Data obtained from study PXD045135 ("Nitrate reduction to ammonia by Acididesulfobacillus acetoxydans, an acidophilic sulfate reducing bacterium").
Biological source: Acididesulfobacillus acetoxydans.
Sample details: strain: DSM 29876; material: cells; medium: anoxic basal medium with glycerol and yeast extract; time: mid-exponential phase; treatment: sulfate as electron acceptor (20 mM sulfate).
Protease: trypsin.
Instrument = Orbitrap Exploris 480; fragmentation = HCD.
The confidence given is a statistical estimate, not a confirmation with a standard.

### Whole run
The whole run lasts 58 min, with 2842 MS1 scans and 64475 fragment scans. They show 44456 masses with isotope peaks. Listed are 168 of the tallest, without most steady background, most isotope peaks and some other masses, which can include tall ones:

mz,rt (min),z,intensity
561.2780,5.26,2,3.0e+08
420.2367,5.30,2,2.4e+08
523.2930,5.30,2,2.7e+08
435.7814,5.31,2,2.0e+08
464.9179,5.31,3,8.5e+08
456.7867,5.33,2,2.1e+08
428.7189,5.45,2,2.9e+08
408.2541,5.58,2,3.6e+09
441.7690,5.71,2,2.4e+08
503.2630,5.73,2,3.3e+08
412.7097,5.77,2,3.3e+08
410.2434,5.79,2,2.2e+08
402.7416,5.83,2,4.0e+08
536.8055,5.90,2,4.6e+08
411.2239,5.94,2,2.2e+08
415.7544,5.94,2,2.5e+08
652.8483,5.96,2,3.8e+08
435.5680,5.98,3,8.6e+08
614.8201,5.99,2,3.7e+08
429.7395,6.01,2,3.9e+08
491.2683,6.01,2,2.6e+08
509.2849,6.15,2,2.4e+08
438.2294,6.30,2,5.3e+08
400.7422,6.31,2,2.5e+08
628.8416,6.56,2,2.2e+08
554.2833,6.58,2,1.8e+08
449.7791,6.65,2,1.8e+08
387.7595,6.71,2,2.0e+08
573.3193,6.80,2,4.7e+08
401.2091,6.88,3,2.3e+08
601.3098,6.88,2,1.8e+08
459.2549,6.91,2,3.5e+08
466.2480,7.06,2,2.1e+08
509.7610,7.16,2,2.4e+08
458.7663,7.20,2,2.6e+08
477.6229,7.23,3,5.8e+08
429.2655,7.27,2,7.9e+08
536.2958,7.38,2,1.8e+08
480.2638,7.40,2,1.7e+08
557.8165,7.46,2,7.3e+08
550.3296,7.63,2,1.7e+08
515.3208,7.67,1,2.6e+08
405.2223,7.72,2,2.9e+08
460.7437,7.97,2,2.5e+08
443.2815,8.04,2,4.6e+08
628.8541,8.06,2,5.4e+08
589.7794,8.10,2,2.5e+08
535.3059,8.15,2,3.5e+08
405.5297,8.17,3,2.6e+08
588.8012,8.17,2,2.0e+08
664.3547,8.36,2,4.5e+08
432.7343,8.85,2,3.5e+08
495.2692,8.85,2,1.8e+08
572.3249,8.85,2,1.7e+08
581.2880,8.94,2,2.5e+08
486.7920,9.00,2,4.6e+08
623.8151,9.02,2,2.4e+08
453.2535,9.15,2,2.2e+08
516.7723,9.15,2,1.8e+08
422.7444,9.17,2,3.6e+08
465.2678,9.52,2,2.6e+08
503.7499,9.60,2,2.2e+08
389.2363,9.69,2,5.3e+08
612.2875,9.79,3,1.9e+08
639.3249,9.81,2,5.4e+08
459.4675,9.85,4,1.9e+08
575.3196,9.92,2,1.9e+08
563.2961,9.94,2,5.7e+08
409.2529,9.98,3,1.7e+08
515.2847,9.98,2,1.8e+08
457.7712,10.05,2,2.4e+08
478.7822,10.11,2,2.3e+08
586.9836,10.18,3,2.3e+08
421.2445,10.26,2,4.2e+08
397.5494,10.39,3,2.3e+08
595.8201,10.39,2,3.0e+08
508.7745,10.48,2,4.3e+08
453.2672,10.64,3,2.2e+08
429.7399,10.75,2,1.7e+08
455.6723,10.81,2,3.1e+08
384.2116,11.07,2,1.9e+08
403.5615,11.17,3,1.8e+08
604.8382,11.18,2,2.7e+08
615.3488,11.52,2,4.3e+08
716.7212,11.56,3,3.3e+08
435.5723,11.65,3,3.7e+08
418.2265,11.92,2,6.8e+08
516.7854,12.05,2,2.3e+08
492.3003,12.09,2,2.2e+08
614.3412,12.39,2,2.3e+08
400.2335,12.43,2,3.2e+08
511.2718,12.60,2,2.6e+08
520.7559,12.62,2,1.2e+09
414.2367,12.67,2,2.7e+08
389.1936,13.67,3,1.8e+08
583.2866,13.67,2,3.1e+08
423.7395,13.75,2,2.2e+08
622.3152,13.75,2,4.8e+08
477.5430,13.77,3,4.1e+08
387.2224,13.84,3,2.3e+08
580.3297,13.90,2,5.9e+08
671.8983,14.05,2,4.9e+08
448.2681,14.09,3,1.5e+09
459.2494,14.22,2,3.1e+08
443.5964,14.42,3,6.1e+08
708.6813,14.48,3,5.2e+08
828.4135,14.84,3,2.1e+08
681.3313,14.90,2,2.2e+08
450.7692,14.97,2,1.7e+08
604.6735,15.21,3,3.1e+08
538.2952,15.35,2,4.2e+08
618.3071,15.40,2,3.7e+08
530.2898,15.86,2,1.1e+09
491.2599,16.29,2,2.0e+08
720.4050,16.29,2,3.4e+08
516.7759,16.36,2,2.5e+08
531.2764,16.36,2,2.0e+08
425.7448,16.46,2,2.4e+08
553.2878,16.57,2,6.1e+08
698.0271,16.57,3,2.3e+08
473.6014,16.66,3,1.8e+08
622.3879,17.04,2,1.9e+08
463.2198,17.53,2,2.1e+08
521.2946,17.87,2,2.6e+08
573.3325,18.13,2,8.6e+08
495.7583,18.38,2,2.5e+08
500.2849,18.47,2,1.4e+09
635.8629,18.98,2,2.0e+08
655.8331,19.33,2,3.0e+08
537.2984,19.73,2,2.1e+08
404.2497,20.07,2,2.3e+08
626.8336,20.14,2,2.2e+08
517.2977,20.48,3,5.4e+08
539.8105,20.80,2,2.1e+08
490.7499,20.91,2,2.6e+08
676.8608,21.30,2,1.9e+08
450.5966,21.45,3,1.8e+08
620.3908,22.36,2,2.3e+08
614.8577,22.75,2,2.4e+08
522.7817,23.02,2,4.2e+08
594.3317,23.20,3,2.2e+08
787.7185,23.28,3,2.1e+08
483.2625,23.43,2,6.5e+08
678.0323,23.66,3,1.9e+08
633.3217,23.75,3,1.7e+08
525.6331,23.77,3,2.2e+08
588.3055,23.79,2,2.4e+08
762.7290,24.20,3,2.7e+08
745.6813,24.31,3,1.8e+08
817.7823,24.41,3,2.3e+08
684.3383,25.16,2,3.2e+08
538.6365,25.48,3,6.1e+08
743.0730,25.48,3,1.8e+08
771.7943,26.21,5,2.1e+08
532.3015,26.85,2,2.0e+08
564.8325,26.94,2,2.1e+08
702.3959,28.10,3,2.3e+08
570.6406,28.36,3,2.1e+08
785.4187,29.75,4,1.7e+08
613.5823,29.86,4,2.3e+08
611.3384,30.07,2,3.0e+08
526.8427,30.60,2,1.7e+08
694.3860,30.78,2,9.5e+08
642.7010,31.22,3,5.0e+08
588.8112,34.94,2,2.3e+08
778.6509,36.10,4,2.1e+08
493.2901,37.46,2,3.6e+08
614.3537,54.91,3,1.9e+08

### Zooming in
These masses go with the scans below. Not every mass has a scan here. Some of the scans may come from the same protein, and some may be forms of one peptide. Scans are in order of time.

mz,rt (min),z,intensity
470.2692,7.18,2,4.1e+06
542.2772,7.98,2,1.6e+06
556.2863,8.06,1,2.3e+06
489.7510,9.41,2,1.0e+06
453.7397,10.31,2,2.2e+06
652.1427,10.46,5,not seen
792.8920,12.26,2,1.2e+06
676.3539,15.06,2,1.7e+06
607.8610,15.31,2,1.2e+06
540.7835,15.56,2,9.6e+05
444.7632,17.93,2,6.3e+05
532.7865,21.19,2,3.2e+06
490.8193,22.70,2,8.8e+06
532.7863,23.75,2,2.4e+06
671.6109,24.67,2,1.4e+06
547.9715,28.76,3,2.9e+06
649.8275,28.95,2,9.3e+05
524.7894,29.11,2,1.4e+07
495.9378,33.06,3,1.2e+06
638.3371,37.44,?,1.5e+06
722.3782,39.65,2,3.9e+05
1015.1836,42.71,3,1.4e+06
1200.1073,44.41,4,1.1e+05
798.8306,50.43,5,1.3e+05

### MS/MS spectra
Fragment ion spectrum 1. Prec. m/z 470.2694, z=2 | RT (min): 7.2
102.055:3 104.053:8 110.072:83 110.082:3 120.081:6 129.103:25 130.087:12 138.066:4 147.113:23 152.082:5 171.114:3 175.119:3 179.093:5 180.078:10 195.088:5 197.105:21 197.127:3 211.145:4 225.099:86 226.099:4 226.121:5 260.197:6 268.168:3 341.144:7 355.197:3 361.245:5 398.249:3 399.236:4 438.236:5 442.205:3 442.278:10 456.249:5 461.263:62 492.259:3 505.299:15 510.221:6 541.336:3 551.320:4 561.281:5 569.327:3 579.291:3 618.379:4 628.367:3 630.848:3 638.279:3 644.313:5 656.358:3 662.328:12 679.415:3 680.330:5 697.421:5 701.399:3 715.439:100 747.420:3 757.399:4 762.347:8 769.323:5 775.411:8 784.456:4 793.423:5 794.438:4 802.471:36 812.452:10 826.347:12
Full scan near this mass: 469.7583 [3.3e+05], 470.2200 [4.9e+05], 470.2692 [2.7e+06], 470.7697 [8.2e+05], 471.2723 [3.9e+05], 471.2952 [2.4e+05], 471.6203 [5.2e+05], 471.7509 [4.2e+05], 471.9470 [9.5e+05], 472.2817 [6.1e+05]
Peak labels:
Imm-H: 110.072
y1-H2O: 129.103
y1-NH3: 130.087
y1: 147.113
internal IG: 171.114
a2: 197.105
internal PI: 211.145
b2: 225.099
y2: 260.197
internal PIG: 268.168
internal SPIG: 355.197
y3: 361.245
internal PIGST: 456.249
precursor-H2O^2+: 461.263
b5: 492.259
y5: 505.299
b6-H2O: 561.281
b6: 579.291
y6: 618.379
b7-H2O: 662.328
y7-H2O: 697.421
y7: 715.439
b8-H2O: 775.411
y8-H2O: 784.456
b8: 793.423
y8: 802.471
Top hit: HSPIGSTLK
ID confidence: near certain
Close rivals: none
Source protein: PAPS reductase/FAD synthetase protein (DEACI_0021, A0A8S0Y4L5)

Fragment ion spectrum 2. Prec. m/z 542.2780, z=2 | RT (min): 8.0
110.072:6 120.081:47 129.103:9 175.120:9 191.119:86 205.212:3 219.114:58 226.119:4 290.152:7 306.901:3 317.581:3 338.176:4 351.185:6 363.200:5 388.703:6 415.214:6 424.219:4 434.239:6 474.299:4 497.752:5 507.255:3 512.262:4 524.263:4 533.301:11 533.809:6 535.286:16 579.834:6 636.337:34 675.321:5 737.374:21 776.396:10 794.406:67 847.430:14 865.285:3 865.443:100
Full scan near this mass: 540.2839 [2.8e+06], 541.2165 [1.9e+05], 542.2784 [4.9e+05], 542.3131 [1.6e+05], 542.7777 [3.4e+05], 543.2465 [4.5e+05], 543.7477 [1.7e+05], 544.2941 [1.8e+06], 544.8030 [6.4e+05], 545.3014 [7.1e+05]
Peak labels:
Imm-F: 120.081
y1: 175.120
a2: 191.119
b2: 219.114
b3: 290.152
y3: 363.200
y8-H2O^2+: 388.703
y9-H2O^2+: 424.219
y4: 434.239
y10-H2O^2+: 497.752
y5: 535.286
y6: 636.337
y8-H2O: 776.396
y8: 794.406
y9-H2O: 847.430
y9: 865.443
Top hit: AFAGTTTATSR
ID confidence: near certain
Close rivals: none
Source protein: Carboxypeptidase, regulatory domain protein (DEACI_0243, A0A8S0XUP0)

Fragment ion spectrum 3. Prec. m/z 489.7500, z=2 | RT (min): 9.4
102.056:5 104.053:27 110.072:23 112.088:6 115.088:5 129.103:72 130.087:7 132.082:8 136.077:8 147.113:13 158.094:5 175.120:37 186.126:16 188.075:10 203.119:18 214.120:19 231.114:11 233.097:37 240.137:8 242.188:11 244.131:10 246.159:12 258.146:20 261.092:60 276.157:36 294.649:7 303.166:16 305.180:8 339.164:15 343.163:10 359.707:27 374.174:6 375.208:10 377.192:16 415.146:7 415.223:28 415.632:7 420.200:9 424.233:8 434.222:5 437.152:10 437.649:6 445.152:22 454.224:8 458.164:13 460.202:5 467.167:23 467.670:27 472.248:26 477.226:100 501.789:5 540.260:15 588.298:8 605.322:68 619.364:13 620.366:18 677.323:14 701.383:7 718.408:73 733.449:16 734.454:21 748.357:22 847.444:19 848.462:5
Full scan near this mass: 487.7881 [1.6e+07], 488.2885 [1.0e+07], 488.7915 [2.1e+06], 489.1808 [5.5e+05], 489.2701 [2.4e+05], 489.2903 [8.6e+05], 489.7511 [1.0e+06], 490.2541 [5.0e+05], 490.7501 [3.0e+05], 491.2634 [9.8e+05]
Peak labels:
Imm-E: 102.056
Imm-M: 104.053
Imm-R-NH3: 112.088
y1-NH3: 158.094
y1: 175.120
internal KG: 186.126
a2: 233.097
internal LK: 242.188
b2: 261.092
y5-NH3^2+: 294.649
y5^2+: 303.166
y6^2+: 359.707
b3: 374.174
y7-H2O^2+: 415.223
y3: 420.200
y7^2+: 424.233
y4-NH3: 460.202
y4: 477.226
y5-NH3: 588.298
y5: 605.322
y6-NH3: 701.383
y6: 718.408
y7: 847.444
Top hit: MELKGMNR
ID confidence: near certain
Close rivals: none
Source protein: PAPS reductase/FAD synthetase protein (DEACI_0021, A0A8S0Y4L5)

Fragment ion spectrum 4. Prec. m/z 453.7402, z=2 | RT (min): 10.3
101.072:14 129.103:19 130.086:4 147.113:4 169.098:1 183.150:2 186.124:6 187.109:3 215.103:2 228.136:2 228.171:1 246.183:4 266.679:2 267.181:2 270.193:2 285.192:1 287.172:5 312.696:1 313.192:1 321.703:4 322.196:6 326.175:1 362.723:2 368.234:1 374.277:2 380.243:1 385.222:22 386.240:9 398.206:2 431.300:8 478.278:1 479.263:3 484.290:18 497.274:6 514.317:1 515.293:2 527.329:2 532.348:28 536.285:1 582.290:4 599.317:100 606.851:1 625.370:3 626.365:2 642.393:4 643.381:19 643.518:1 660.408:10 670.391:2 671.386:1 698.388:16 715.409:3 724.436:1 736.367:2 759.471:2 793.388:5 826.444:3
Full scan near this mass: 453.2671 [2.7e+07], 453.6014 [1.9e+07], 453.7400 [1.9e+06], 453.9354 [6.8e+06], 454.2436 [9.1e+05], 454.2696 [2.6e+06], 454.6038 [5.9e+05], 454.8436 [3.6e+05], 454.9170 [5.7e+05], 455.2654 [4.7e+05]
Peak labels:
Imm-Q: 101.072
y1-H2O: 129.103
y1-NH3: 130.086
y1: 147.113
y4: 479.263
y5: 536.285
y7: 736.367
y8: 793.388
Top hit: LGAEGQGFK
ID confidence: very likely
Close rivals: none
Source protein: Acyl-CoA dehydrogenase (DEACI_1116, A0A8S0VW80)
Probable co-eluting peptide: RIDVDVQTGKVK, charge 3, m/z 453.27; its peaks: y2 246.183, b2 270.193, y3 374.277, b3 385.222, y4 431.300, b4 484.290, y5 532.348, b5 599.317, y6 660.408, b6 698.388, y7 759.471, b7 826.444

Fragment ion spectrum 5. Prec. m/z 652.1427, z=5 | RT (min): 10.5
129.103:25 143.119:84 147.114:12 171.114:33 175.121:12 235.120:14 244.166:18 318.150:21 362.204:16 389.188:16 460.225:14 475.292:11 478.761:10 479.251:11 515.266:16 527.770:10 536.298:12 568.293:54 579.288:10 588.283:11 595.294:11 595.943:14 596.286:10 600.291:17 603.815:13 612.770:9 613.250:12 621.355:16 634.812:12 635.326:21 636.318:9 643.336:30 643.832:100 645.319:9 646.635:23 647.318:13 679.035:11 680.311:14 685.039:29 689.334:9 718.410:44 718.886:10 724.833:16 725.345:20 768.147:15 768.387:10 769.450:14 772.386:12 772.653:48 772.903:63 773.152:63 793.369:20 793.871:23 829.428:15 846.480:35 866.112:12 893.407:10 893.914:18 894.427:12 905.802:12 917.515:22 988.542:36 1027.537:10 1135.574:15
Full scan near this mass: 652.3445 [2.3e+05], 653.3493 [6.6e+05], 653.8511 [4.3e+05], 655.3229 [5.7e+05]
Peak labels: none made
Top hit: none found

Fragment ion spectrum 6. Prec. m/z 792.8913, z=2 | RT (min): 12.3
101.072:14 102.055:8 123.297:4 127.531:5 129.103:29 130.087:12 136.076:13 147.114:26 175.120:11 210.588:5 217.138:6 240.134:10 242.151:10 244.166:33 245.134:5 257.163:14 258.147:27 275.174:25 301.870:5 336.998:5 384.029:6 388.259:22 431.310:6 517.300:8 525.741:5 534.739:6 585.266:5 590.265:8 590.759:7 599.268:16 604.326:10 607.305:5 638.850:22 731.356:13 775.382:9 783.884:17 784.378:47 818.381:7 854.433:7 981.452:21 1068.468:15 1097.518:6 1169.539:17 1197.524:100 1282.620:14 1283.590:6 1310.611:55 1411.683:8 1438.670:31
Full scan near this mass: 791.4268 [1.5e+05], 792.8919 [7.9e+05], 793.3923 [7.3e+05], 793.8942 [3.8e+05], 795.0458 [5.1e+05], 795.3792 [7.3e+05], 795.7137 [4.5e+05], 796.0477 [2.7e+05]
Peak labels:
Imm-Q: 101.072
Imm-E: 102.055
y1-H2O: 129.103
y1-NH3: 130.087
Imm-Y: 136.076
y1: 147.114
a2: 217.138
internal LQ: 242.151
b2: 245.134
y2-H2O: 257.163
y2-NH3: 258.147
y2: 275.174
y3: 388.259
y4: 517.300
b9-H2O^2+: 525.741
b9^2+: 534.739
b10-H2O^2+: 590.265
b10-NH3^2+: 590.759
b10^2+: 599.268
y5: 604.326
b6: 731.356
precursor-H2O^2+: 783.884
precursor-NH3^2+: 784.378
b7: 818.381
y7: 854.433
b8: 981.452
b9: 1068.468
y9: 1097.518
a10: 1169.539
b10: 1197.524
a11: 1282.620
b11: 1310.611
b12: 1438.670
Top hit: MLSRNESYSELQK
ID confidence: near certain
Close rivals: none
Source protein: HD/PDEase domain protein (DEACI_0302, A0A8S0XAC0)

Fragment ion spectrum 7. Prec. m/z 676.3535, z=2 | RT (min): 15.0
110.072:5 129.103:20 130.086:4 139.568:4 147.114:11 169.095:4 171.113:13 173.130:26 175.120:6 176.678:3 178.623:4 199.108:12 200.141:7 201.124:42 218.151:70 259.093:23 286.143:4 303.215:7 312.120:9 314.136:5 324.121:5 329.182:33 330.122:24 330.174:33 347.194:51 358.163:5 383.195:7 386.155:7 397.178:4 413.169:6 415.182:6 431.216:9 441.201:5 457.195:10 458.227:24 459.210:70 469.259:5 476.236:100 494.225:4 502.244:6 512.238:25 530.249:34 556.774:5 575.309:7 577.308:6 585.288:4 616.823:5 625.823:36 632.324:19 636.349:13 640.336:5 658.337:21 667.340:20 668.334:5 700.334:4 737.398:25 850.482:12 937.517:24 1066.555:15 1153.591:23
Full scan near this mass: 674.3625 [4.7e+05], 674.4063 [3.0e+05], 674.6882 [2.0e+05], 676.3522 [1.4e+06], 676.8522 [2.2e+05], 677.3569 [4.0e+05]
Peak labels:
a2: 171.113
y1: 175.120
b2: 199.108
b3: 286.143
y2: 303.215
internal PSE: 314.136
b4-H2O: 397.178
b4: 415.182
internal ESLT: 431.216
y8^2+: 469.259
y10^2+: 577.308
y11-H2O^2+: 616.823
y11^2+: 625.823
y5: 636.349
precursor-H2O^2+: 667.340
y6: 737.398
y7: 850.482
y8: 937.517
y9: 1066.555
y10: 1153.591
Top hit: TPSESLTGFEKR
ID confidence: near certain
Close rivals: none
Source protein: Uncharacterized protein (DEACI_0292, A0A8S0XAB8)

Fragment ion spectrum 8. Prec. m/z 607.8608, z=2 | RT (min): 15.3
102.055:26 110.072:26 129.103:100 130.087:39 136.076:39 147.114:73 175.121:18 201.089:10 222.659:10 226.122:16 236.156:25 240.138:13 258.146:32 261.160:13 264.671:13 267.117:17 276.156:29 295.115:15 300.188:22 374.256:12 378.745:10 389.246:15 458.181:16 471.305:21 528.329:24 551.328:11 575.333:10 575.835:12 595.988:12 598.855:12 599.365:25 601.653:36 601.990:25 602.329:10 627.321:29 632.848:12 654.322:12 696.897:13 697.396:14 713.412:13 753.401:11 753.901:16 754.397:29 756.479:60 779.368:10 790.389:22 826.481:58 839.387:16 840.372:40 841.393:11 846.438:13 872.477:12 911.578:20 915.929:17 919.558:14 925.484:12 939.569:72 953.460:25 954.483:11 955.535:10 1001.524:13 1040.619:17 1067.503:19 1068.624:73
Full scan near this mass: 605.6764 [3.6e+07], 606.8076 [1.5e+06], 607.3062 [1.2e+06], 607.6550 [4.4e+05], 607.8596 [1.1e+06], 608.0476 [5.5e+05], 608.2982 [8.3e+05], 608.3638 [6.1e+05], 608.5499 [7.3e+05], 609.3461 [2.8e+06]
Peak labels:
Imm-E: 102.055
y1-H2O: 129.103
y1-NH3: 130.087
y1: 147.114
y2-H2O: 258.146
y2: 276.156
y3: 389.246
y10^2+: 551.328
precursor-H2O^2+: 598.855
b8: 826.481
a9: 911.578
b9: 939.569
a10: 1040.619
b10: 1068.624
Top hit: LGVARESLLEK
ID confidence: very likely
Close rivals: none
Source protein: HD/PDEase domain protein (DEACI_0302, A0A8S0XAC0)
Probable co-eluting peptide: RLENGGYVESHWETGDAGPAKR, charge 4, m/z 608.05; its peaks: y1 175.121, y3 374.256, y4 471.305, y5 528.329, y6 599.365, b6 627.321, b7 790.389

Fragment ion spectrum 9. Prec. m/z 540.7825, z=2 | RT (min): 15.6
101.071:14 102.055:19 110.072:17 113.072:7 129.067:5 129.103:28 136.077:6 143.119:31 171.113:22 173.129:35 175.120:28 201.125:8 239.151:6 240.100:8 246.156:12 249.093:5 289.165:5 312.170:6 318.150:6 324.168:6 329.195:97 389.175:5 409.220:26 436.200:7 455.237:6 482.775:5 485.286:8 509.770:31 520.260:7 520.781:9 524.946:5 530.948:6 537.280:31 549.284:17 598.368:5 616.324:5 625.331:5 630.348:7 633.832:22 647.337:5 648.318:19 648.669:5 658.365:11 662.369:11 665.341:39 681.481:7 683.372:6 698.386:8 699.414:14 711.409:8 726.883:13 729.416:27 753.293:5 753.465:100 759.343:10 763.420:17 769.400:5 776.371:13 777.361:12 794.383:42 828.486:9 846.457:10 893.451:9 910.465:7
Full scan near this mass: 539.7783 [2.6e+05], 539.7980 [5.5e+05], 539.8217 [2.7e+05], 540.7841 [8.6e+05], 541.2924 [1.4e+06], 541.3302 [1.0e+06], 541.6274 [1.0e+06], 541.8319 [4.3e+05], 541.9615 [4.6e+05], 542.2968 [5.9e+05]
Peak labels:
a2: 143.119
b2: 171.113
y1: 175.120
y3: 289.165
b3: 318.150
y4: 436.200
y5-CH4SO: 485.286
y5: 549.284
y6-CH4SO: 598.368
y6: 662.369
y7-CH4SO: 699.414
y7: 763.420
y8-CH4SO: 846.457
Top hit: AVM(ox)TLLM(ox)GGR
ID confidence: near certain
Close rivals: none
Source protein: Aspartate carbamoyltransferase (DEACI_0289, A0A8S0Y0B3)
Probable co-eluting peptide: VKLTSEAVEQQYAR, charge 3, m/z 541.29; its peaks: y2 246.156, y3 409.220, y4 537.280, y5 665.341, b7 729.416, y6 794.383, b8 828.486, y7 893.451

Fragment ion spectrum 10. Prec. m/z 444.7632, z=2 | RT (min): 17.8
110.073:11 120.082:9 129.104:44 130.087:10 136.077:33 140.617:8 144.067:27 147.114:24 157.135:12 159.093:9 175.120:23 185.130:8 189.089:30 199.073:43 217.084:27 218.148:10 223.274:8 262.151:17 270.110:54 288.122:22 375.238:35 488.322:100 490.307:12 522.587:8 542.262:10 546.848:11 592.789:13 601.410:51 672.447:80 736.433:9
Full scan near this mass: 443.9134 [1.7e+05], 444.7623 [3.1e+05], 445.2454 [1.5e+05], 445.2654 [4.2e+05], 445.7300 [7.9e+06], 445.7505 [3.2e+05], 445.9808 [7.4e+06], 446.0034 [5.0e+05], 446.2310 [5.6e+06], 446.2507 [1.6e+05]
Peak labels:
internal AI-CO: 157.135
y1: 175.120
internal AI: 185.130
a2: 189.089
b2-H2O: 199.073
b2: 217.084
y2: 262.151
b3-H2O: 270.110
b3: 288.122
y3: 375.238
y4: 488.322
y5: 601.410
y6: 672.447
Top hit: DTAIILSR
ID confidence: near certain
Close rivals: none
Source protein: Aspartate carbamoyltransferase (DEACI_0289, A0A8S0Y0B3)

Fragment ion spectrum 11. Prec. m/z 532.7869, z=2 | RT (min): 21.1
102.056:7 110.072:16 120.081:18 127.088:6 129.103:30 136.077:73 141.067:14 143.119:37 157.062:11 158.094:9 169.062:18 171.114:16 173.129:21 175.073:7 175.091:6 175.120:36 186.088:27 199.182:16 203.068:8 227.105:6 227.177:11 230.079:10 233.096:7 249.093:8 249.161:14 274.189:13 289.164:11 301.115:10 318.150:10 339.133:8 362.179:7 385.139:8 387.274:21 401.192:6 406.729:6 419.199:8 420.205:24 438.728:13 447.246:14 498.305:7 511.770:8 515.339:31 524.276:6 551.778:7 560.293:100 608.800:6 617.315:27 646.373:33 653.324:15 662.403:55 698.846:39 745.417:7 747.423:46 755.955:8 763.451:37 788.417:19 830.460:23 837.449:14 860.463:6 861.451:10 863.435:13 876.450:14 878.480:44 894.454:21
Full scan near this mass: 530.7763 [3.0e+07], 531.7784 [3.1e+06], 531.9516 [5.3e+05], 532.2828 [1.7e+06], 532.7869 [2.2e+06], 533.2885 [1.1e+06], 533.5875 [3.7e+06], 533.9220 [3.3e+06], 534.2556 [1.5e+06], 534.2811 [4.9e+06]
Relative to scan 9, the neutral mass is about 15.99 Da lighter. Recurring here: that scan's b2, b3, y1 and y3. Shifted by that mass: scan 9's y4 to 420.205, y6 to 646.373, y7 to 747.423.
Peak labels:
a2: 143.119
y1-NH3: 158.094
b2: 171.114
y1: 175.120
y3: 289.164
b3: 318.150
internal M(ox)TL: 362.179
b4-H2O: 401.192
b4: 419.199
y4: 420.205
y8-H2O^2+: 438.728
precursor-NH3^2+: 524.276
y6: 646.373
y7: 747.423
y8-CH4SO: 830.460
y8-H2O: 876.450
y8: 894.454
Top hit: AVM(ox)TLLMGGR
ID confidence: very likely
Close rivals: none
Source protein: Aspartate carbamoyltransferase (DEACI_0289, A0A8S0Y0B3)
Probable co-eluting peptide: ANDTFQLVR, charge 2, m/z 532.28; its peaks: b2 186.088, y2 274.189, b3 301.115, y3 387.274, y5 662.403, y6 763.451, y7 878.480

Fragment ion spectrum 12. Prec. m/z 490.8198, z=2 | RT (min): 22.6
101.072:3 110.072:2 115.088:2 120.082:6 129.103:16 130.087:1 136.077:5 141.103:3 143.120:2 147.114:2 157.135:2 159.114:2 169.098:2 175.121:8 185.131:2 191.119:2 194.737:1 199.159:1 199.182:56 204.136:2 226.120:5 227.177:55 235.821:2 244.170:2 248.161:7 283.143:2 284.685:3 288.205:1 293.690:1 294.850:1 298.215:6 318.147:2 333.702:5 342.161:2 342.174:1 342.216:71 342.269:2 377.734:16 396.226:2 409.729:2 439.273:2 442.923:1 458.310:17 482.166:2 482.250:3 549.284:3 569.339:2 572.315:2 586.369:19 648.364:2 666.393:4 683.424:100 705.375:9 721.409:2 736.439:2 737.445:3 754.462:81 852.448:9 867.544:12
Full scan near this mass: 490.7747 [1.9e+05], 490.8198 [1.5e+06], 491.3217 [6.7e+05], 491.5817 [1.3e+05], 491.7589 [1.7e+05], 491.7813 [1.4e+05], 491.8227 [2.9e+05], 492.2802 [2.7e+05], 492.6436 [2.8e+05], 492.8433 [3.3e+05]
Peak labels:
Imm-Q: 101.072
internal AP-CO: 141.103
internal LA-CO: 157.135
internal AP: 169.098
y1: 175.121
internal LA: 185.131
a2: 199.182
internal PQ: 226.120
b2: 227.177
internal PQG: 283.143
y2: 288.205
y5^2+: 293.690
b3: 298.215
y6-NH3^2+: 333.702
y6^2+: 342.216
y7^2+: 377.734
internal PQGI: 396.226
y4: 458.310
y5-NH3: 569.339
y5: 586.369
y6-NH3: 666.393
y6: 683.424
y7-NH3: 737.445
y7: 754.462
y8: 867.544
Top hit: LLAPQGIIR
ID confidence: near certain
Close rivals: none
Source protein: Cobalt-precorrin-5B C(1)-methyltransferase (cbiD, A0A8S0WZD1)

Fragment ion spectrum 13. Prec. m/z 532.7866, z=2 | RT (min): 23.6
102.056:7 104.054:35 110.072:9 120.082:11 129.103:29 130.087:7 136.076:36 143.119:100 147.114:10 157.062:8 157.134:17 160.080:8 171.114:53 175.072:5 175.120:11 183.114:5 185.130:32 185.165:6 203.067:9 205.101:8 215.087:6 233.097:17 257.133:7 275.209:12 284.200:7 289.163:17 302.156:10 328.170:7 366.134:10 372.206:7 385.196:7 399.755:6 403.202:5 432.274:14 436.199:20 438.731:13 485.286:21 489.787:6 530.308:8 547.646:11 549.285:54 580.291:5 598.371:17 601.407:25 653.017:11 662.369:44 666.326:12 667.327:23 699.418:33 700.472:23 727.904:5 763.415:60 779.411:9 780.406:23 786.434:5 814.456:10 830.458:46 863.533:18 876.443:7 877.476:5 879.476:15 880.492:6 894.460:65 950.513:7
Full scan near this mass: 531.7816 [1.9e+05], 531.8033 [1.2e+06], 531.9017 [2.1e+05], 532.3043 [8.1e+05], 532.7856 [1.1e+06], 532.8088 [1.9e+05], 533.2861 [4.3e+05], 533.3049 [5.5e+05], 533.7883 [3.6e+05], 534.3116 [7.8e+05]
The same precursor as scan 11, but 2 min later. A modification may sit on another residue here, which would move the fragments between the two sites. Recurring here: that scan's b2, y1, y3 and y8.
Peak labels:
Imm-M: 104.054
a2: 143.119
b2: 171.114
y1: 175.120
internal MT-CO: 205.101
internal MT-H2O: 215.087
internal MT: 233.097
y3: 289.163
b3: 302.156
b4-H2O: 385.196
b4: 403.202
y4: 436.199
y8-H2O^2+: 438.731
y5-CH4SO: 485.286
y5: 549.285
y6-CH4SO: 598.371
y6: 662.369
y7-CH4SO: 699.418
y7: 763.415
y8-CH4SO: 830.458
y8-H2O: 876.443
y8: 894.460
Top hit: AVMTLLM(ox)GGR
ID confidence: near certain
Close rivals: none
Source protein: Aspartate carbamoyltransferase (DEACI_0289, A0A8S0Y0B3)

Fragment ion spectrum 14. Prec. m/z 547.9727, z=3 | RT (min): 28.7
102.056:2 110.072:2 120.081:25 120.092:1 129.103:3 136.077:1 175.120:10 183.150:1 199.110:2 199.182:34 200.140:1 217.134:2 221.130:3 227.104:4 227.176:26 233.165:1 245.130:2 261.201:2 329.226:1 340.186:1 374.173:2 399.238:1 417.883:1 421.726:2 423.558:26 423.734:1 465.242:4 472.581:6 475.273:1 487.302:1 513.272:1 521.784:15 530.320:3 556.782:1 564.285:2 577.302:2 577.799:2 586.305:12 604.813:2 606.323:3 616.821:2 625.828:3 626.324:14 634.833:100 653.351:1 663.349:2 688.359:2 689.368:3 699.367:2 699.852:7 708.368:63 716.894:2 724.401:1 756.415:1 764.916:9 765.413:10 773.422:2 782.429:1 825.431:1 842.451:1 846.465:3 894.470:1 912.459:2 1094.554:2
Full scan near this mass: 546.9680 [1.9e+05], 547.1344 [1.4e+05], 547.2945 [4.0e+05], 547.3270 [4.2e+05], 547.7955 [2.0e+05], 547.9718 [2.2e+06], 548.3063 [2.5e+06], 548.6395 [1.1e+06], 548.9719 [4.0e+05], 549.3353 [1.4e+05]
Peak labels:
Imm-E: 102.056
Imm-H: 110.072
Imm-F: 120.081
y1: 175.120
internal PE-CO: 199.110
a2: 199.182
internal FP-CO: 217.134
internal PE: 227.104
b2: 227.176
internal FP: 245.130
internal PEL: 340.186
internal FPE: 374.173
y7^2+: 421.726
y11^3+: 423.558
y8^2+: 465.242
y12^3+: 472.581
y4: 475.273
y9-NH3^2+: 513.272
y9^2+: 521.784
y10-H2O^2+: 577.302
y10-NH3^2+: 577.799
y10^2+: 586.305
y11-H2O^2+: 625.828
y11-NH3^2+: 626.324
y11^2+: 634.833
internal PELSHV: 663.349
y6-NH3: 688.359
y12-H2O^2+: 699.367
y12-NH3^2+: 699.852
y12^2+: 708.368
y13^2+: 764.916
y13^2+ isotope: 765.413
y7: 842.451
y8-NH3: 912.459
Top hit: LLFPELSHVMGSRR
ID confidence: near certain
Close rivals: none
Source protein: Cysteine-rich domain protein (DEACI_1099, A0A8S0XAX6)

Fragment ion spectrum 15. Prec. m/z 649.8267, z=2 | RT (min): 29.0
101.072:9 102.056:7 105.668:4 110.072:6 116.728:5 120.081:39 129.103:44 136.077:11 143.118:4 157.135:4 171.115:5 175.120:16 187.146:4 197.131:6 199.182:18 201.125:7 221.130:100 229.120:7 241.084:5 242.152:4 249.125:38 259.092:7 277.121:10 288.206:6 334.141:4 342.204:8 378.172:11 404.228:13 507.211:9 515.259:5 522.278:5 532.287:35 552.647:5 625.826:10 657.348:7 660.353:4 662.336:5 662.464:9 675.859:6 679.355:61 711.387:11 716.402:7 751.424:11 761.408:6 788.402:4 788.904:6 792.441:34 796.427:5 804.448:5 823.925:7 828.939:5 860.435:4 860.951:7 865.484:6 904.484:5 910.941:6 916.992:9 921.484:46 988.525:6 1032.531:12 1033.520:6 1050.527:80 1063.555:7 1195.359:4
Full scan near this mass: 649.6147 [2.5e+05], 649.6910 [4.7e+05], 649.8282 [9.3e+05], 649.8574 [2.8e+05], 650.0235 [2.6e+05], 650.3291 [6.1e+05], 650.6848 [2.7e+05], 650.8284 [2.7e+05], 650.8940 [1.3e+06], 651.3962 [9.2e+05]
Peak labels:
Imm-Q: 101.072
Imm-E: 102.056
Imm-F: 120.081
y1: 175.120
a2: 221.130
internal EE-H2O: 241.084
b2: 249.125
internal EE: 259.092
internal FE: 277.121
b3: 378.172
y3: 404.228
b4: 507.211
y4-NH3: 515.259
y4: 532.287
y5: 679.355
y6: 792.441
y7: 921.484
y8: 1050.527
Top hit: TFEELFQQTR
ID confidence: near certain
Close rivals: none
Source protein: Phosphatidylethanolamine N-methyltransferase (DEACI_2484, A0A8S0Y393)

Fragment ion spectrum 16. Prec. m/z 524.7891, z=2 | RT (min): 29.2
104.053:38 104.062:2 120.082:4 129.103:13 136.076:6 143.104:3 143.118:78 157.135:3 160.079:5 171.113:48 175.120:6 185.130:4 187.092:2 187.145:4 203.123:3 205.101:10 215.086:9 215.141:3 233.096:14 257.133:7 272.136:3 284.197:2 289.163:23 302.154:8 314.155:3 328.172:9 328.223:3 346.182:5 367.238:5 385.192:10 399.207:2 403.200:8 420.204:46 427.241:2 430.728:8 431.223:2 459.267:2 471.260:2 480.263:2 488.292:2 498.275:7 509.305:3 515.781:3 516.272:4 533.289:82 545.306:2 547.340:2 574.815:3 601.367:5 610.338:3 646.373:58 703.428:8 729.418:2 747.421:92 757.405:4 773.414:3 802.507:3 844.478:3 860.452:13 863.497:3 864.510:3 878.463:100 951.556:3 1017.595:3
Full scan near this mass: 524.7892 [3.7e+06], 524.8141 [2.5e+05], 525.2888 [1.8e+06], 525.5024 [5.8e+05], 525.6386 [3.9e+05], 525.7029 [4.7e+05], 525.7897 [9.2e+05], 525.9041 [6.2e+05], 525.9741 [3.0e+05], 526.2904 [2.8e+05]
Relative to scan 13, the neutral mass is about 16.00 Da lighter. Recurring here: scan 13's b2, b3, b4, y1 and y3. Moved by the same mass: scan 13's y4 to 420.204, y5 to 533.289, y6 to 646.373, y7 to 747.421, y8 to 878.463.
Peak labels:
Imm-M: 104.053
a2: 143.118
b2: 171.113
y1: 175.120
internal TL-CO: 187.145
internal MT-CO: 205.101
internal MT-H2O: 215.086
internal TL: 215.141
internal MT: 233.096
y3-NH3: 272.136
y3: 289.163
b3: 302.154
internal MTL-H2O: 328.172
internal TLL: 328.223
internal MTL: 346.182
b4-H2O: 385.192
b4: 403.200
y4: 420.204
y8-H2O^2+: 430.728
y8-NH3^2+: 431.223
internal MTLL: 459.267
y9-H2O^2+: 480.263
b5-H2O: 498.275
precursor-H2O^2+: 515.781
precursor-NH3^2+: 516.272
y5: 533.289
y6: 646.373
y7-H2O: 729.418
y7: 747.421
y8-H2O: 860.452
y8: 878.463
Top hit: AVMTLLMGGR
ID confidence: near certain
Close rivals: none
Source protein: Aspartate carbamoyltransferase (DEACI_0289, A0A8S0Y0B3)

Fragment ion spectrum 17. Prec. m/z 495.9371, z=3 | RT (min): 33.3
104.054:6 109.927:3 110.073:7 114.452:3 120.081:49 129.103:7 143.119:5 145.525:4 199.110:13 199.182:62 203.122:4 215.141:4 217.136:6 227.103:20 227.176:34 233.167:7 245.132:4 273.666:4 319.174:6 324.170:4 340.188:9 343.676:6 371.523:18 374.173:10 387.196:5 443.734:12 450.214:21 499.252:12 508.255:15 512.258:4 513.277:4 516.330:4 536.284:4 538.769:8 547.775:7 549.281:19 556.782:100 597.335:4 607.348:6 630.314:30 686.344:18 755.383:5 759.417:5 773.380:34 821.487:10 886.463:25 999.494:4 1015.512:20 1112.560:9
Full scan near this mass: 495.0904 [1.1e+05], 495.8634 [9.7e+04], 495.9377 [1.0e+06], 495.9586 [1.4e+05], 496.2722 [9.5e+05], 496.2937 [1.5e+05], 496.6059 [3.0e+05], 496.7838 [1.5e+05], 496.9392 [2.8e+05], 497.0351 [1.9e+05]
Compared with scan 14, the neutral mass is about 156.11 Da lighter. The peaks in common include that scan's b2. Shifted by that mass, divided by the ion's charge: scan 14's y4 to 319.174 (y3 here), y7 to 686.344 (y6 here), y7^2+ to 343.676 (y6^2+ here), y8^2+ to 387.196 (y7^2+ here), y9^2+ to 443.734 (y8^2+ here).
Peak labels:
Imm-M: 104.054
Imm-H: 110.073
Imm-F: 120.081
internal PE-CO: 199.110
a2: 199.182
internal FP-CO: 217.136
internal PE: 227.103
b2: 227.176
internal FP: 245.132
y3: 319.174
internal SHV: 324.170
internal PEL: 340.188
y6^2+: 343.676
y10^3+: 371.523
internal FPE: 374.173
y7^2+: 387.196
y8^2+: 443.734
y4: 450.214
y9-H2O^2+: 499.252
y9^2+: 508.255
y10-H2O^2+: 547.775
y5: 549.281
y10^2+: 556.782
y11^2+: 630.314
y6: 686.344
y7: 773.380
y8: 886.463
y9: 1015.512
y10: 1112.560
Top hit: LLFPELSHVMGSR
ID confidence: near certain
Close rivals: none
Source protein: Cysteine-rich domain protein (DEACI_1099, A0A8S0XAX6)

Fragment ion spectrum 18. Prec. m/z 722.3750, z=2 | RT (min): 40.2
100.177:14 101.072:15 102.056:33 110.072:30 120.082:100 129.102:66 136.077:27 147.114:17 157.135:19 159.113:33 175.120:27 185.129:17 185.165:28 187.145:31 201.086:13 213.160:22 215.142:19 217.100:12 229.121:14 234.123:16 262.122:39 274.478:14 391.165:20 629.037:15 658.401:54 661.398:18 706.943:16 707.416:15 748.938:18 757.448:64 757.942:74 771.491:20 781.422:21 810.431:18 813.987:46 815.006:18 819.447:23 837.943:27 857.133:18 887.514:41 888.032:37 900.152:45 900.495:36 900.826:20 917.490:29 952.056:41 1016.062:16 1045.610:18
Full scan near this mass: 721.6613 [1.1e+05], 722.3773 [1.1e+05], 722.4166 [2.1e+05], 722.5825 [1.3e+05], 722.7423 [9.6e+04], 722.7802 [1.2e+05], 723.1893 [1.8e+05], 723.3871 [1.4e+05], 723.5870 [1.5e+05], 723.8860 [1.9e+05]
Peak labels: none made
Top hit: unidentified

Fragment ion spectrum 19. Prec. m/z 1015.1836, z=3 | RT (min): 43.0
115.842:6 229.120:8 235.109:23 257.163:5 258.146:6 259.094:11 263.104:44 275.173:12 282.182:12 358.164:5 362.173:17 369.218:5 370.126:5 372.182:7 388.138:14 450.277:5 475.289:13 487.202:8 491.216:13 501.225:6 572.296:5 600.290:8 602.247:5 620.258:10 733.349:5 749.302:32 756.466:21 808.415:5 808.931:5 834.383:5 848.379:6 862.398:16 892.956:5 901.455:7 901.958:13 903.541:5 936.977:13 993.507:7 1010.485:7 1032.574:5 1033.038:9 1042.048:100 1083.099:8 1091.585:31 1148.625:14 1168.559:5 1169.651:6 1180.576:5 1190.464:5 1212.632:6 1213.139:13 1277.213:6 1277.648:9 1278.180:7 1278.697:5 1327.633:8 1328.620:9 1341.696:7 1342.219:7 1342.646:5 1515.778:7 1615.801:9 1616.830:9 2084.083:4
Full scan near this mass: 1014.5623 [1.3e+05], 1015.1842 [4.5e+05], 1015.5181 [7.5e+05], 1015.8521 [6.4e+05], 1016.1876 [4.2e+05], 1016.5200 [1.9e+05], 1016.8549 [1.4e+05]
Peak labels:
internal VE: 229.120
a2: 235.109
y2-H2O: 257.163
y2-NH3: 258.146
internal EE: 259.094
b2: 263.104
y2: 275.173
internal PLA: 282.182
internal VEE: 358.164
b3: 362.173
internal PLAS: 369.218
internal EEE-H2O: 370.126
internal EEE: 388.138
y4: 475.289
b4: 491.216
internal EEEI: 501.225
b5-H2O: 602.247
b5: 620.258
b6: 749.302
y7: 756.466
y14^2+: 808.415
b7: 862.398
y16-NH3^2+: 892.956
y16^2+: 901.455
y16^2+ isotope: 901.958
y8: 903.541
y17^2+: 936.977
y18^2+: 993.507
y9: 1032.574
y19-H2O^2+: 1033.038
y19^2+: 1042.048
y20^2+: 1091.585
y10: 1169.651
y22^2+: 1212.632
y22^2+ isotope: 1213.139
b24^2+: 1328.620
y24^2+: 1341.696
y14: 1615.801
Top hit: DFVEEEIVPLASVTDETHEFPLASIQK
ID confidence: near certain
Close rivals: none
Source protein: Acyl-CoA dehydrogenase (DEACI_1116, A0A8S0VW80)

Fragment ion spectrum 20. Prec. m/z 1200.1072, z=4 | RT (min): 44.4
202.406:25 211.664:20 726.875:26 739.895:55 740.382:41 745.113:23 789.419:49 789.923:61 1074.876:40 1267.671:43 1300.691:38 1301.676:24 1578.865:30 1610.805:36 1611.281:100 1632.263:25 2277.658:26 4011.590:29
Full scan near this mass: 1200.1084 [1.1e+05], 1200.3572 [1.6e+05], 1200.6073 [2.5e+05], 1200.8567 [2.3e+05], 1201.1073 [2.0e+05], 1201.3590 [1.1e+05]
Peak labels: none made
Top hit: unidentified

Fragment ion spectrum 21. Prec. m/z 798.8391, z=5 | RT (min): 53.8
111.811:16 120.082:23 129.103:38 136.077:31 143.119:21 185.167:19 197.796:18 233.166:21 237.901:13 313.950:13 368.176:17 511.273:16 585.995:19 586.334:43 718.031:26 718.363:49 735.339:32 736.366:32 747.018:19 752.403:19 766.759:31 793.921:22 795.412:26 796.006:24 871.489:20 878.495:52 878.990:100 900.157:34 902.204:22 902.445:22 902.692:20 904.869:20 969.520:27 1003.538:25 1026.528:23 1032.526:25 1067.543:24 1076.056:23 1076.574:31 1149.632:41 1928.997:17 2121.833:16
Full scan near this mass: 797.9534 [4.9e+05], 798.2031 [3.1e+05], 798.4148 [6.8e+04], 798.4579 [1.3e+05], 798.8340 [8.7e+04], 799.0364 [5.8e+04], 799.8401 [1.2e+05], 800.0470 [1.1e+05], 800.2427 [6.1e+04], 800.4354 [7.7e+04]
Peak labels: none made
Top hit: not identified

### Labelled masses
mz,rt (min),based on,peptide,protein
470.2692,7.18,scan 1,HSPIGSTLK,PAPS reductase/FAD synthetase protein (A0A8S0Y4L5)
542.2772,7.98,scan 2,AFAGTTTATSR,"Carboxypeptidase, regulatory domain protein (A0A8S0XUP0)"
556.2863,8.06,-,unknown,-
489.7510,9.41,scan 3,MELKGMNR,PAPS reductase/FAD synthetase protein (A0A8S0Y4L5)
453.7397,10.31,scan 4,LGAEGQGFK,Acyl-CoA dehydrogenase (A0A8S0VW80)
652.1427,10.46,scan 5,unknown,-
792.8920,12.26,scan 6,MLSRNESYSELQK,HD/PDEase domain protein (A0A8S0XAC0)
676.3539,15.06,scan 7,TPSESLTGFEKR,Uncharacterized protein (A0A8S0XAB8)
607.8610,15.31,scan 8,LGVARESLLEK,HD/PDEase domain protein (A0A8S0XAC0)
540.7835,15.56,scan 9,AVM(ox)TLLM(ox)GGR,Aspartate carbamoyltransferase (A0A8S0Y0B3)
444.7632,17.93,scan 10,DTAIILSR,Aspartate carbamoyltransferase (A0A8S0Y0B3)
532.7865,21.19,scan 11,AVM(ox)TLLMGGR,Aspartate carbamoyltransferase (A0A8S0Y0B3)
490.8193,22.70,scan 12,LLAPQGIIR,cbiD
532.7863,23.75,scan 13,AVMTLLM(ox)GGR,Aspartate carbamoyltransferase (A0A8S0Y0B3)
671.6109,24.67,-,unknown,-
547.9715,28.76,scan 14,LLFPELSHVMGSRR,Cysteine-rich domain protein (A0A8S0XAX6)
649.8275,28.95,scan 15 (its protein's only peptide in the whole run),TFEELFQQTR,Phosphatidylethanolamine N-methyltransferase (A0A8S0Y393) (rests on one peptide)
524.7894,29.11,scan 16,AVMTLLMGGR,Aspartate carbamoyltransferase (A0A8S0Y0B3)
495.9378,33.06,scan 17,LLFPELSHVMGSR,Cysteine-rich domain protein (A0A8S0XAX6)
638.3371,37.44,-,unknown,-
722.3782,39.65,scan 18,unknown,-
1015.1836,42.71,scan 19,DFVEEEIVPLASVTDETHEFPLASIQK,Acyl-CoA dehydrogenase (A0A8S0VW80)
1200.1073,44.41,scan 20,unknown,-
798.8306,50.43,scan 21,unknown,-

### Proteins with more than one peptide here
- Scans 1 and 3: 2 peptides of PAPS reductase/FAD synthetase protein (DEACI_0021, A0A8S0Y4L5). These scans cover residues 514-521 and 654-662 of its 777 residues.
- Scans 4 and 19: 2 peptides of Acyl-CoA dehydrogenase (DEACI_1116, A0A8S0VW80). These scans cover residues 39-65 and 246-254 of its 400 residues.
- Scans 6 and 8: 2 peptides of HD/PDEase domain protein (DEACI_0302, A0A8S0XAC0). These scans cover residues 1-13 and 94-104 of its 184 residues.
- Scans 9, 10, 11, 13 and 16: 2 peptides of Aspartate carbamoyltransferase (DEACI_0289, A0A8S0Y0B3). These scans cover residues 93-100 and 326-335 of its 335 residues.
- Scans 14 and 17: 2 peptides of Cysteine-rich domain protein (DEACI_1099, A0A8S0XAX6). These scans cover residues 266-279 of its 327 residues.